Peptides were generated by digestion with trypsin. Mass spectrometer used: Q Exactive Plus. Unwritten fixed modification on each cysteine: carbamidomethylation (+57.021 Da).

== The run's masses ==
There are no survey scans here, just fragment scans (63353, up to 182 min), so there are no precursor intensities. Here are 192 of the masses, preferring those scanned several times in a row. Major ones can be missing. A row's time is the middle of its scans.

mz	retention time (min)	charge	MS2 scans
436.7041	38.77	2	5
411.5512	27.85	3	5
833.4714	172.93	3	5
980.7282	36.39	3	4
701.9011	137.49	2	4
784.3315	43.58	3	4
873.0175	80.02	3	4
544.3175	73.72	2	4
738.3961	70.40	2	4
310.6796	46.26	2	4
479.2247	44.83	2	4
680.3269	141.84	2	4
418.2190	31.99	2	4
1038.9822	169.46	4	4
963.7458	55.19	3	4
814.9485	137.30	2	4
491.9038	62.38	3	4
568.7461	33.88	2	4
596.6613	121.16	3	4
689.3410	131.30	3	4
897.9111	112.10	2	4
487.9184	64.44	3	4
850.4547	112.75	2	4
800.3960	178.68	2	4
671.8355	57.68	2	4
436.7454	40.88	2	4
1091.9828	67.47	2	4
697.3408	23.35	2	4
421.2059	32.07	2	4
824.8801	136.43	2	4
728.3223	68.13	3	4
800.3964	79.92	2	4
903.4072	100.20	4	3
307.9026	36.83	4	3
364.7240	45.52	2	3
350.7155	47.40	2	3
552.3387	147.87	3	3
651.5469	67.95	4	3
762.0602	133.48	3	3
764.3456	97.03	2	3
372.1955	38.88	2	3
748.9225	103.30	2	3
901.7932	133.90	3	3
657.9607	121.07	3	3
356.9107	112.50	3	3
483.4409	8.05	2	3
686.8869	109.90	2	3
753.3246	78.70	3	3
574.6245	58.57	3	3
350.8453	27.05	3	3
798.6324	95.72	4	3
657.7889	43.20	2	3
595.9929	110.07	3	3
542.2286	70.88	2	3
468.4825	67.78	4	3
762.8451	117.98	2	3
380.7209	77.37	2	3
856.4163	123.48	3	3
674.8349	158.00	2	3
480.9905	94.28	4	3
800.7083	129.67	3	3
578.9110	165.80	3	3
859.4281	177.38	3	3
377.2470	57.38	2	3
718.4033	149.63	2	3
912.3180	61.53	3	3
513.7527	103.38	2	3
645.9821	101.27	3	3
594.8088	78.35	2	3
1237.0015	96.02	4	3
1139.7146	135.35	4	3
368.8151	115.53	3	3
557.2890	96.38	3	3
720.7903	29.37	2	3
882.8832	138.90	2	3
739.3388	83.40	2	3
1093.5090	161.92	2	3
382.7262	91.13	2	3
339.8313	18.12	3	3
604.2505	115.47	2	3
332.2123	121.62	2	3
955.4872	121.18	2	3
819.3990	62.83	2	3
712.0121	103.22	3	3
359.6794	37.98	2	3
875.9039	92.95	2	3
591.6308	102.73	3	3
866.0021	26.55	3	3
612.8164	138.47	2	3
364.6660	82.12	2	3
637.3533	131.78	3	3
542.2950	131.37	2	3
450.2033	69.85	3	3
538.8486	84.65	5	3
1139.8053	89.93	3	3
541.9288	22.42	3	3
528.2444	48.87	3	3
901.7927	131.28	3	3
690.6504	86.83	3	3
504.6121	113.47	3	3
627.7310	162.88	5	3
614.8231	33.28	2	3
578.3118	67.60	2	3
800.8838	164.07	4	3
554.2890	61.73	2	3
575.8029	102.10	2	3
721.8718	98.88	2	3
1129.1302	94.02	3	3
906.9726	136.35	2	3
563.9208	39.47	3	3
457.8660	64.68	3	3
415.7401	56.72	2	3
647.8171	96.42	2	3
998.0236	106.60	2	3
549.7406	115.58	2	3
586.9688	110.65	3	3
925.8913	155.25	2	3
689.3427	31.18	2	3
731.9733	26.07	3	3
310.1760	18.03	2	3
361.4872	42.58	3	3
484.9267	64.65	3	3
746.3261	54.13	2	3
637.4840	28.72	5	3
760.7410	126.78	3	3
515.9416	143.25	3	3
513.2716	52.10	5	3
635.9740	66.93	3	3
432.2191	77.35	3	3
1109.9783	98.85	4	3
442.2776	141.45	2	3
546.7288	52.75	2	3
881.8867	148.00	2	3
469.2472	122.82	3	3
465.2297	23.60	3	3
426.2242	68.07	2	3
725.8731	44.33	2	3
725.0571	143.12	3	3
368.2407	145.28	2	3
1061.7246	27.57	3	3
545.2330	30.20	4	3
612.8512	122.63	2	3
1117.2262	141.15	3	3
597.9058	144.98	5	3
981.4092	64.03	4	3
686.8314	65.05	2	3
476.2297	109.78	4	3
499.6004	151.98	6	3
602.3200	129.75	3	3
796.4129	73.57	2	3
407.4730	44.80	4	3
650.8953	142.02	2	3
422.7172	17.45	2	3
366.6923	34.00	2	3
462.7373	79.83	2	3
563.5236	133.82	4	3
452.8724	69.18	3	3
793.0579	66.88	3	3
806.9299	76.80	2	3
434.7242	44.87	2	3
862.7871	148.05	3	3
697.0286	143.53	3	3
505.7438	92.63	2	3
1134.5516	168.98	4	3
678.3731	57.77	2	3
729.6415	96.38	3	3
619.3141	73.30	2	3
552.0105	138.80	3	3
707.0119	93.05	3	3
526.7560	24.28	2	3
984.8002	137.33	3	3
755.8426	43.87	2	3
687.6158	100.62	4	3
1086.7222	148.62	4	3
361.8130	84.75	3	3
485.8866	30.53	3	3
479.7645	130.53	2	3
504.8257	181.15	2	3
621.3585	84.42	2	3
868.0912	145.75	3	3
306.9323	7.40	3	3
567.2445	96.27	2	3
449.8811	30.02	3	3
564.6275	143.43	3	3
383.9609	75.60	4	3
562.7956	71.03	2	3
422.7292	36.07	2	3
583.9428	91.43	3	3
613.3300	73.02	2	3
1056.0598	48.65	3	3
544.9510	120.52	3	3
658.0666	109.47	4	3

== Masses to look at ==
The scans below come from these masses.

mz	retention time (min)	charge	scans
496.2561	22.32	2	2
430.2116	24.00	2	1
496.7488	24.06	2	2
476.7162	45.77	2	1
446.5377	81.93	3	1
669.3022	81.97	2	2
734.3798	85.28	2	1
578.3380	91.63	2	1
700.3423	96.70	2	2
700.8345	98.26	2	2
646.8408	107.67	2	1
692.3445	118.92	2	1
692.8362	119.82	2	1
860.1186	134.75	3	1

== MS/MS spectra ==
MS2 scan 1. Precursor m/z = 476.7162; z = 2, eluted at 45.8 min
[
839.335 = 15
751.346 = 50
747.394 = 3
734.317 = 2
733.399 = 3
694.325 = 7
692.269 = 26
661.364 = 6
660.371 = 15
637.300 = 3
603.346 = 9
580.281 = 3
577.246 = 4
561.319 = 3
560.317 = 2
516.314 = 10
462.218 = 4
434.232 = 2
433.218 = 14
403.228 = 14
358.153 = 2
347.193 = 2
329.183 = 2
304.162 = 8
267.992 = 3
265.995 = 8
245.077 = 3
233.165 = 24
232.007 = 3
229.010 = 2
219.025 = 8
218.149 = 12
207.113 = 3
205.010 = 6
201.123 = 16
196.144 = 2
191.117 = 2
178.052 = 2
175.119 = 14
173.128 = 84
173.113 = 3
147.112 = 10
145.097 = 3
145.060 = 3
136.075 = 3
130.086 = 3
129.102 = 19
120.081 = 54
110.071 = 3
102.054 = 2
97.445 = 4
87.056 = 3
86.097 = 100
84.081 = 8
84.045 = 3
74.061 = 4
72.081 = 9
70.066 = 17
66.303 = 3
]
Putative peptide: LFDDDEAK 99%
Fragment assignments:
86.10 imm. L/I
120.08 imm. F
692.27 y(6)+
233.17 a(2)+
129.10 y(1)-H2O+
201.12 y(2)-NH3+
839.34 y(7)+
218.15 y(2)+
147.11 y(1)+
84.08 imm. K-NH3
462.22 y(4)+
577.25 y(5)+
84.05 imm. E-H2O
130.09 y(1)-NH3+
245.08 internal DE
347.19 y(3)+
102.05 imm. E
329.18 y(3)-H2O+

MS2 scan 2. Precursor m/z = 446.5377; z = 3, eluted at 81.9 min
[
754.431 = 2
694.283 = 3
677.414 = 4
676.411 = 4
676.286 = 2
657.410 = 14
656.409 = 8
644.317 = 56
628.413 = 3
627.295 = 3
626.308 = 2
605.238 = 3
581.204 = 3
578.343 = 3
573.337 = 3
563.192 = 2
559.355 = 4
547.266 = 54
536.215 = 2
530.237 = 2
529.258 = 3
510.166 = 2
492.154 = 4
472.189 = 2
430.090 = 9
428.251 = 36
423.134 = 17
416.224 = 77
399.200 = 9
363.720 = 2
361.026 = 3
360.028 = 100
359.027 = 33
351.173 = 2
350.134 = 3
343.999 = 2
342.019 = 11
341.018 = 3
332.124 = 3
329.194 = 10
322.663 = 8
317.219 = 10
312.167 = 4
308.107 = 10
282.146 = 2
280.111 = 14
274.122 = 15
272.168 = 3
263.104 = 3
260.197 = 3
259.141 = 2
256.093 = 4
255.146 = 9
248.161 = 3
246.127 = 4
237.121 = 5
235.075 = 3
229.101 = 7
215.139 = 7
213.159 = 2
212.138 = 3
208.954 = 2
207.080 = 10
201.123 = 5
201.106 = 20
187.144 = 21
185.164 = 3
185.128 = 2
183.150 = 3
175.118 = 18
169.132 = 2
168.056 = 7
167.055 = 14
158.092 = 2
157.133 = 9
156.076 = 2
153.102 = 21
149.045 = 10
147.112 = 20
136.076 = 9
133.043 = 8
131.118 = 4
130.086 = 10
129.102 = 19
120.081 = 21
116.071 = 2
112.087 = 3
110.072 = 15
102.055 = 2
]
Putative peptide: ICFDSAPMSGPR 99%
Fragment assignments:
416.22 y(4)+
644.32 y(6)+
547.27 y(5)+
120.08 imm. F
175.12 y(1)+
423.13 internal CFD
274.12 b(2)+
329.19 y(3)+
255.15 y(2)-NH3+
399.20 y(4)-NH3+
322.66 y(6)++
133.04 imm. C(cam)
312.17 y(3)-NH3+
246.13 a(2)+
332.12 internal FDS-H2O
627.30 y(6)-NH3+
350.13 internal FDS
272.17 y(2)+
529.26 y(5)-H2O+
605.24 b(5)-H2O+
694.28 b(6)+
112.09 imm. R-NH3
536.22 b(4)+
158.09 y(1)-NH3+
530.24 y(5)-NH3+
510.17 internal CFDS
626.31 y(6)-H2O+

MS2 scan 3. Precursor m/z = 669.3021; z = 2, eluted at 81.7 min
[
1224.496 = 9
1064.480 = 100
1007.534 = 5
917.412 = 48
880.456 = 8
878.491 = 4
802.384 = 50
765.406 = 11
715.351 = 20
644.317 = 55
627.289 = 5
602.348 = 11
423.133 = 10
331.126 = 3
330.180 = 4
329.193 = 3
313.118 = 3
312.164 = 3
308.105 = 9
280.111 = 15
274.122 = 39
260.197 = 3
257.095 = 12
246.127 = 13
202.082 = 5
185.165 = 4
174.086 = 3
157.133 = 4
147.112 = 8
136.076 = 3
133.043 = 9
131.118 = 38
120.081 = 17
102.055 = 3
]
Same neutral mass as scan 2, at another charge and at about the same time. Shared peaks include that scan's b(2)+, y(3)+ and y(6)+.
Putative peptide: ICFDSAPMSGPR 99%
Fragment assignments:
1064.48 y(10)+
644.32 y(6)+
802.38 y(8)+
917.41 y(9)+
274.12 b(2)+
715.35 y(7)+
120.08 imm. F
280.11 internal CF-CO
246.13 a(2)+
423.13 internal CFD
133.04 imm. C(cam)
308.11 internal CF
627.29 y(6)-NH3+
329.19 y(3)+
312.16 y(3)-NH3+

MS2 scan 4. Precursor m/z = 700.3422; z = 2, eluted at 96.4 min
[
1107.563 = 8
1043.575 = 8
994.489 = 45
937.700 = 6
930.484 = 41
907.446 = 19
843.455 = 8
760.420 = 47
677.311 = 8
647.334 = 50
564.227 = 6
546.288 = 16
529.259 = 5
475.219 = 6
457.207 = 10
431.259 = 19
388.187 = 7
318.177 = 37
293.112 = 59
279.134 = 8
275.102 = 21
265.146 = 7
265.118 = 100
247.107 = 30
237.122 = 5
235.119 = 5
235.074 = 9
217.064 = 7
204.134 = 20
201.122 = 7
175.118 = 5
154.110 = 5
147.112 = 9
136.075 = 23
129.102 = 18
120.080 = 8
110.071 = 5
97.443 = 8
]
Putative peptide: EYLSM[Oxidation]LTDINGK 99%
Fragment assignments:
265.12 a(2)+
293.11 b(2)+
647.33 y(6)+
760.42 y(7)+
994.49 y(9)+
930.48 y(9)-CH4SO+
318.18 y(3)+
136.08 imm. Y
275.10 b(2)-H2O+
204.13 y(2)+
431.26 y(4)+
907.45 y(8)+
129.10 y(1)-H2O+
546.29 y(5)+
147.11 y(1)+
235.07 internal SM[Oxidation]
1043.58 y(10)-CH4SO+
1107.56 y(10)+
843.46 y(8)-CH4SO+
201.12 internal LS
217.06 internal SM[Oxidation]-H2O
388.19 b(3)-H2O+
475.22 b(4)-H2O+
529.26 y(5)-NH3+

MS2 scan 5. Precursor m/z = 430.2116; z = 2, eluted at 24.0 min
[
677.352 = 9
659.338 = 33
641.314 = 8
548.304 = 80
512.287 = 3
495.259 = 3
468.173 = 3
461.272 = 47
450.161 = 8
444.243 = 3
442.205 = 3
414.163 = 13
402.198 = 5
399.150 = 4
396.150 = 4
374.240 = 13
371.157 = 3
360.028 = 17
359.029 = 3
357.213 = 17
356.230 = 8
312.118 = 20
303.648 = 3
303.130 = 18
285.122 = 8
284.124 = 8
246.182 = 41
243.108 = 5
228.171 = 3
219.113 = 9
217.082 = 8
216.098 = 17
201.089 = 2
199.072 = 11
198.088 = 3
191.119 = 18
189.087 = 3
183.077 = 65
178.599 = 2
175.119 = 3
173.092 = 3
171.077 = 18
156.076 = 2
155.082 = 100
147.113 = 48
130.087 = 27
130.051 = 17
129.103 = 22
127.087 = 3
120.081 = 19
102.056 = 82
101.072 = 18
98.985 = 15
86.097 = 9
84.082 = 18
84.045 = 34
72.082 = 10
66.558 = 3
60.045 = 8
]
Putative peptide: [Gln->pyro-Glu]-QAESSQVK 99%
Fragment assignments:
155.08 a(2)+
102.06 imm. E
548.30 y(5)+
183.08 b(2)+
147.11 y(1)+
461.27 y(4)+
246.18 y(2)+
84.05 a(1)+
659.34 y(6)-H2O+
130.09 y(1)-NH3+
129.10 y(1)-H2O+
312.12 b(3)+
303.13 internal SSQ
84.08 imm. K-NH3
101.07 imm. Q
357.21 y(3)-NH3+
216.10 internal SQ
374.24 y(3)+
199.07 internal ES-H2O
72.08 imm. V
677.35 y(6)+
285.12 internal SSQ-H2O
217.08 internal ES
60.05 imm. S
356.23 y(3)-H2O+
284.12 a(3)+
402.20 internal SSQV
399.15 b(4)+
371.16 a(4)+
228.17 y(2)-H2O+
468.17 b(5)-H2O+
189.09 internal ES-CO
173.09 internal AE-CO
198.09 internal SQ-H2O
444.24 y(4)-NH3+
201.09 internal AE

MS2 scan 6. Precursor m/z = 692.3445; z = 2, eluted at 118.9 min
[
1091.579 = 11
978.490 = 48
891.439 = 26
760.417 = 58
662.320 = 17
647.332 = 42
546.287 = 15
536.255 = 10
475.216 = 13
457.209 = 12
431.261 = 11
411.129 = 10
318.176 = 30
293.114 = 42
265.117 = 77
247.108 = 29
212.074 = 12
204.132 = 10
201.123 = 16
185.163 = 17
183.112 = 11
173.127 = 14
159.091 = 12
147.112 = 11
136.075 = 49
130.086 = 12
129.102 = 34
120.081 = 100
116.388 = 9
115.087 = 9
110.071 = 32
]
Relative to scan 4, the neutral mass is about 16.00 Da lighter. Shared peaks include that scan's b(2)+, y(1)+, y(2)+, y(3)+, y(4)+, y(5)+, y(6)+ and y(7)+. Moved by the same mass: that scan's y(9)+ to 978.49, y(10)+ to 1091.58.
Putative peptide: EYLSMLTDINGK 99%
Fragment assignments:
265.12 a(2)+
760.42 y(7)+
136.08 imm. Y
978.49 y(9)+
293.11 b(2)+
647.33 y(6)+
129.10 y(1)-H2O+
318.18 y(3)+
201.12 internal LS
546.29 y(5)+
173.13 internal LS-CO
475.22 b(4)-H2O+
130.09 y(1)-NH3+
183.11 internal LS-H2O
147.11 y(1)+
1091.58 y(10)+
431.26 y(4)+
204.13 y(2)+

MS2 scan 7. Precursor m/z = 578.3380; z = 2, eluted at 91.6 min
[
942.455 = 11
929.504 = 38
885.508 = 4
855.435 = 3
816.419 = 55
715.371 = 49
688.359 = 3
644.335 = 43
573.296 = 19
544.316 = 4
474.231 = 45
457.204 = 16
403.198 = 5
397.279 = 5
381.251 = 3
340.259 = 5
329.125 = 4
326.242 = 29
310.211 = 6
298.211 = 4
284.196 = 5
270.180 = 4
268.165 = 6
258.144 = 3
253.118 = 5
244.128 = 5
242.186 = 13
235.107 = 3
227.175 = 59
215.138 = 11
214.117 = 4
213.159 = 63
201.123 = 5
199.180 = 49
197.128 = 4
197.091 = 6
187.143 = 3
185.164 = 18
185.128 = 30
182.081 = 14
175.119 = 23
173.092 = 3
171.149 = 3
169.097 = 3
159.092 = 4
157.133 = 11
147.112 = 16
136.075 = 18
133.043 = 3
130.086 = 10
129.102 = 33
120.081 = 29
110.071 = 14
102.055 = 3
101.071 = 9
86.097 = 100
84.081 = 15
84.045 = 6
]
Putative peptide: LLLTAAVPSDR 99%
Fragment assignments:
86.10 imm. L/I
227.18 b(2)+
816.42 y(8)+
199.18 a(2)+
715.37 y(7)+
474.23 y(4)+
644.34 y(6)+
929.50 y(9)+
175.12 y(1)+
573.30 y(5)+
457.20 y(4)-NH3+
215.14 internal LT
268.17 internal AVP
244.13 internal TAA
340.26 b(3)+
197.13 internal VP
187.14 internal LT-CO
173.09 internal TA

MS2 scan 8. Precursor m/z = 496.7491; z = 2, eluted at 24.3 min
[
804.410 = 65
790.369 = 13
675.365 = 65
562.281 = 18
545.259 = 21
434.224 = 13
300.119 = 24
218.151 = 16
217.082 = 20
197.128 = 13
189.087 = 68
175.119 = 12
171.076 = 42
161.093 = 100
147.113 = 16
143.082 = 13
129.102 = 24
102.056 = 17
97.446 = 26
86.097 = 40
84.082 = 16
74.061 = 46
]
Putative peptide: TSEIQSQ[Deamidated]AK 95%
Fragment assignments:
161.09 a(2)+
189.09 b(2)+
675.37 y(6)+
804.41 y(7)+
74.06 a(1)+
171.08 b(2)-H2O+
86.10 imm. L/I
300.12 b(3)-H2O+
129.10 y(1)-H2O+
545.26 y(5)-NH3+
217.08 internal SE
562.28 y(5)+
102.06 imm. E
84.08 imm. K-NH3
147.11 y(1)+
218.15 y(2)+
434.22 y(4)+

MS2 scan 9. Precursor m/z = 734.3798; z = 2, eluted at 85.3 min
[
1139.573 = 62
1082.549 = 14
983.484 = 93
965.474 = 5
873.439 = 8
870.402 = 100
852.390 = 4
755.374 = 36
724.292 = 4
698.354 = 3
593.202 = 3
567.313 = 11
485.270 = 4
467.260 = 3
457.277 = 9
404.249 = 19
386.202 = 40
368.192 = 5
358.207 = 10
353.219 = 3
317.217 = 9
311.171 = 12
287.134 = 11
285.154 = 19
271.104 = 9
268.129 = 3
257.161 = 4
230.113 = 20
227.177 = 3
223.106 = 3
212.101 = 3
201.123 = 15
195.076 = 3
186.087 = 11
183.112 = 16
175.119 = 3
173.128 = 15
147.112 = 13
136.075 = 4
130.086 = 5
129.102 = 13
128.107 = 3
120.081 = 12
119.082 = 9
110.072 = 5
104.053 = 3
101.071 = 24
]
Putative peptide: VTQGVIN[Deamidated]GMYSGIK 99%
Fragment assignments:
870.40 y(8)+
983.48 y(9)+
1139.57 y(11)+
386.20 b(4)+
755.37 y(7)+
101.07 imm. Q
230.11 internal TQ
404.25 y(4)+
285.15 internal QGV
183.11 b(2)-H2O+
173.13 a(2)+
201.12 b(2)+
1082.55 y(10)+
147.11 y(1)+
129.10 y(1)-H2O+
311.17 b(3)-H2O+
186.09 internal QG
567.31 y(5)+
287.13 internal TQG
358.21 a(4)+
457.28 a(5)+
317.22 y(3)+
368.19 b(4)-H2O+
130.09 y(1)-NH3+
965.47 y(9)-H2O+
136.08 imm. Y
485.27 b(5)+
852.39 y(8)-H2O+
212.10 internal TQ-H2O
698.35 y(6)+
467.26 b(5)-H2O+
104.05 imm. M

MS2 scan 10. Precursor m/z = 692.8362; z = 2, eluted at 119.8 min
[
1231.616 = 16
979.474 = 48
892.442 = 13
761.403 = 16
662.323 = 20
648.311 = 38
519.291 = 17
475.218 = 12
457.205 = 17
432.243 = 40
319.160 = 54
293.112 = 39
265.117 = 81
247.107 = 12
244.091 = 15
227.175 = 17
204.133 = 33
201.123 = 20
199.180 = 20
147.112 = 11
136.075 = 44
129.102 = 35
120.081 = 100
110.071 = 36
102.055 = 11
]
Compared with scan 6, this peptide measures about 0.98 Da heavier. Recurring here: that scan's b(2)+, y(1)+ and y(2)+. Shifted by that mass: scan 6's y(3)+ to 319.16, y(4)+ to 432.24, y(6)+ to 648.31, y(7)+ to 761.40, y(9)+ to 979.47.
Putative peptide: EYLSMLTDIN[Deamidated]GK 99%
Fragment assignments:
265.12 a(2)+
319.16 y(3)+
979.47 y(9)+
136.08 imm. Y
432.24 y(4)+
293.11 b(2)+
648.31 y(6)+
129.10 y(1)-H2O+
204.13 y(2)+
201.12 internal LS
761.40 y(7)+
892.44 y(8)+
475.22 b(4)-H2O+
102.06 a(1)+
147.11 y(1)+

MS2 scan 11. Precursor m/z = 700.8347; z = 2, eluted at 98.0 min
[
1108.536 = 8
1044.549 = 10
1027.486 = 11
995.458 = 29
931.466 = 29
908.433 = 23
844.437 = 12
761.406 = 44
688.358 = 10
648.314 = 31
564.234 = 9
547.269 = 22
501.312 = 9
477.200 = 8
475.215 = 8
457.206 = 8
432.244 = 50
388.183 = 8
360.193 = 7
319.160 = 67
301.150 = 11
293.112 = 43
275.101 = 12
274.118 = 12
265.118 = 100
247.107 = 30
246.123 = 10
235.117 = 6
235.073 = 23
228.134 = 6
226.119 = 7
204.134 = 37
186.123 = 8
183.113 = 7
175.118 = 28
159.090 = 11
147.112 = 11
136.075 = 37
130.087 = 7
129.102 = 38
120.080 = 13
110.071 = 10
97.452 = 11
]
Relative to scan 4, this peptide measures about 0.98 Da heavier. Shared peaks include scan 4's b(2)+, y(1)+ and y(2)+. Moved by the same mass: scan 4's y(3)+ to 319.16, y(4)+ to 432.24, y(5)+ to 547.27, y(6)+ to 648.31, y(7)+ to 761.41.
Putative peptide: EYLSM[Oxidation]LTDIN[Deamidated]GK 99%
Fragment assignments:
265.12 a(2)+
319.16 y(3)+
432.24 y(4)+
761.41 y(7)+
293.11 b(2)+
129.10 y(1)-H2O+
204.13 y(2)+
136.08 imm. Y
648.31 y(6)+
995.46 y(9)+
931.47 y(9)-CH4SO+
908.43 y(8)+
235.07 internal SM[Oxidation]
547.27 y(5)+
844.44 y(8)-CH4SO+
275.10 b(2)-H2O+
301.15 y(3)-H2O+
147.11 y(1)+
1044.55 y(10)-CH4SO+
388.18 b(3)-H2O+
186.12 y(2)-H2O+
477.20 internal M[Oxidation]LTD
1108.54 y(10)+
475.22 b(4)-H2O+
130.09 y(1)-NH3+

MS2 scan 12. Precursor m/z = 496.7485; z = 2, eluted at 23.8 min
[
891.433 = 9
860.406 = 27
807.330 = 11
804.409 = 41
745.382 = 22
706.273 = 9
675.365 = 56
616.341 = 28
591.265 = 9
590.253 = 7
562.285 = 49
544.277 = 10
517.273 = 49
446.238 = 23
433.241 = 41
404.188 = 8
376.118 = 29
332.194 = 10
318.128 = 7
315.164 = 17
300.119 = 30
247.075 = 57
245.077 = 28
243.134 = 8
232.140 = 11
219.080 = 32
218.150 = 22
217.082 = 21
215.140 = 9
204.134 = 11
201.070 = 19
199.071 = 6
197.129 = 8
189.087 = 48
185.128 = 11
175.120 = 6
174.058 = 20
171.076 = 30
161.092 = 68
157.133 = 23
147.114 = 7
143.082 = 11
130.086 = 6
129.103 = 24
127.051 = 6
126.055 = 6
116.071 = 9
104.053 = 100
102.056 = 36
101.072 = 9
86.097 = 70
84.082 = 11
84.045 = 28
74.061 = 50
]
Same precursor as scan 8. A modification may sit on another residue here, which would move the fragments between the two sites. Recurring here: scan 8's b(2)+, y(1)+, y(2)+, y(5)+, y(6)+ and y(7)+.
Putative peptide: TSEIQ[Deamidated]SQAK 99%
Fragment assignments:
86.10 imm. L/I
161.09 a(2)+
675.37 y(6)+
74.06 a(1)+
562.29 y(5)+
189.09 b(2)+
433.24 y(4)+
804.41 y(7)+
102.06 imm. E
171.08 b(2)-H2O+
300.12 b(3)-H2O+
84.05 imm. E-H2O
129.10 y(1)-H2O+
218.15 y(2)+
217.08 internal SE
84.08 imm. K-NH3
544.28 y(5)-H2O+
215.14 internal EI-CO
891.43 y(8)+
101.07 imm. Q
243.13 internal EI
318.13 b(3)+
147.11 y(1)+
199.07 internal SE-H2O
130.09 y(1)-NH3+

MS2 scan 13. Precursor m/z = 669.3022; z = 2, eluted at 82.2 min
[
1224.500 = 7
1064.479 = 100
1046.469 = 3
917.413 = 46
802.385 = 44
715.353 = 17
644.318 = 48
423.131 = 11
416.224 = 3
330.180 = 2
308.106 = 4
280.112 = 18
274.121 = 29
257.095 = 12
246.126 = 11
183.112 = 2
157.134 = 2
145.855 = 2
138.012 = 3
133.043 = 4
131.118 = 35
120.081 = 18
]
Same precursor as scan 3. The peaks in common include that scan's b(2)+, y(6)+, y(7)+, y(8)+, y(9)+ and y(10)+.
Putative peptide: ICFDSAPMSGPR 99%
Fragment assignments:
1064.48 y(10)+
644.32 y(6)+
917.41 y(9)+
802.39 y(8)+
274.12 b(2)+
120.08 imm. F
280.11 internal CF-CO
715.35 y(7)+
423.13 internal CFD
246.13 a(2)+
1224.50 y(11)+
308.11 internal CF
133.04 imm. C(cam)
416.22 y(4)+
1046.47 y(10)-H2O+

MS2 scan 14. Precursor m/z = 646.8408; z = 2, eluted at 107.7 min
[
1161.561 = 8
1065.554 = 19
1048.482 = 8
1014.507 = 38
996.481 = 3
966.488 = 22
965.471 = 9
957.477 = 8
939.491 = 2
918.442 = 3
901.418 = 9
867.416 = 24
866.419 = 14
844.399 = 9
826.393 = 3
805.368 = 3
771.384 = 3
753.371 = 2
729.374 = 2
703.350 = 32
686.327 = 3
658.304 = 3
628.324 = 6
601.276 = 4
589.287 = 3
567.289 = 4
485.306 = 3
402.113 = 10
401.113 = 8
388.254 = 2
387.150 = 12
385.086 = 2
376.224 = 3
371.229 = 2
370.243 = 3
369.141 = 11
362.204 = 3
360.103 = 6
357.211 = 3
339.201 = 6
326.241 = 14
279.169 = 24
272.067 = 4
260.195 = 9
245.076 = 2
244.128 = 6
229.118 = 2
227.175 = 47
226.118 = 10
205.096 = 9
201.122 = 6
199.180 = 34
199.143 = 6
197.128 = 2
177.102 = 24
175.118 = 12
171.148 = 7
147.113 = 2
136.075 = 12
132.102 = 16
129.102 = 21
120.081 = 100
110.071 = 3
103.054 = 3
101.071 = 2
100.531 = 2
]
Putative peptide: DKLKDEDLGFL 99%
Fragment assignments:
120.08 imm. F
1014.51 b(9)+
279.17 y(2)+
132.10 y(1)+
226.12 b(2)-H2O+
844.40 b(7)+
957.48 b(8)+
339.20 b(3)-H2O+
244.13 b(2)+
360.10 internal DED
357.21 b(3)+
485.31 b(4)+
826.39 b(7)-H2O+
729.37 b(6)+

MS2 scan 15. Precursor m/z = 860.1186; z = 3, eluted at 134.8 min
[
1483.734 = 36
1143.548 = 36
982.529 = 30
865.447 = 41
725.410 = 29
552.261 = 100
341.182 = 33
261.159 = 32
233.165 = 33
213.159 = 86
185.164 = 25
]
Putative peptide: VLIHDFVASLPDKYDTLVGSSSSK 90%
Fragment assignments:
552.26 y(6)+
213.16 b(2)+
865.45 y(9)+
1143.55 y(11)+
1483.73 y(14)+
341.18 internal PDK
982.53 b(9)+
725.41 b(6)+
185.16 a(2)+

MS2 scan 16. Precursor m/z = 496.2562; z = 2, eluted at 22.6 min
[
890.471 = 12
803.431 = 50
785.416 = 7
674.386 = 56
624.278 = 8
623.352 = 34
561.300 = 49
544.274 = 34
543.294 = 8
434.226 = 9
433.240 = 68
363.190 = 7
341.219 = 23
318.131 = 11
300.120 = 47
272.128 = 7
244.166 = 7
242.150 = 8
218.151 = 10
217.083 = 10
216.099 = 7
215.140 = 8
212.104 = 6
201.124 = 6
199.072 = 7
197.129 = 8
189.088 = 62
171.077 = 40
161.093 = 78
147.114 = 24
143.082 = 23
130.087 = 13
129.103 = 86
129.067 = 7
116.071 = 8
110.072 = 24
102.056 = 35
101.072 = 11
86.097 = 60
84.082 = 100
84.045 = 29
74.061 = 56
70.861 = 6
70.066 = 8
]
Against scan 12, the neutral mass is about 0.98 Da lighter. Shared peaks include scan 12's b(2)+, b(3)+, y(1)+, y(2)+ and y(4)+. Shifted by that mass: scan 12's y(5)+ to 561.30, y(6)+ to 674.39, y(7)+ to 803.43.
Putative peptide: TSEIQSQAK 99%
Fragment assignments:
84.08 imm. K-NH3
129.10 y(1)-H2O+
161.09 a(2)+
433.24 y(4)+
189.09 b(2)+
86.10 imm. L/I
674.39 y(6)+
74.06 a(1)+
803.43 y(7)+
561.30 y(5)+
300.12 b(3)-H2O+
171.08 b(2)-H2O+
102.06 imm. E
544.27 y(5)-NH3+
84.05 imm. E-H2O
147.11 y(1)+
130.09 y(1)-NH3+
890.47 y(8)+
318.13 b(3)+
101.07 imm. Q
218.15 y(2)+
217.08 internal SE
543.29 y(5)-H2O+
242.15 internal IQ
785.42 y(7)-H2O+
216.10 internal QS
199.07 internal SE-H2O
201.12 y(2)-NH3+

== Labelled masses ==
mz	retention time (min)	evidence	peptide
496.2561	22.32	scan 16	TSEIQSQAK
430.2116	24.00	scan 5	[Gln->pyro-Glu]-QAESSQVK
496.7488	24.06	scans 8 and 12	TSEIQ[Deamidated]SQAK
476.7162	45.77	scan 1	LFDDDEAK
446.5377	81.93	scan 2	ICFDSAPMSGPR
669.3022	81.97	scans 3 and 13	ICFDSAPMSGPR
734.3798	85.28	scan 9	VTQGVIN[Deamidated]GMYSGIK
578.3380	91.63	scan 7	LLLTAAVPSDR
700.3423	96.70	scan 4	EYLSM[Oxidation]LTDINGK
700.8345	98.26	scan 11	EYLSM[Oxidation]LTDIN[Deamidated]GK
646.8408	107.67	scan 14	DKLKDEDLGFL
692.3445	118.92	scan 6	EYLSMLTDINGK
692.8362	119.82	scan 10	EYLSMLTDIN[Deamidated]GK
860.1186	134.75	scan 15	VLIHDFVASLPDKYDTLVGSSSSK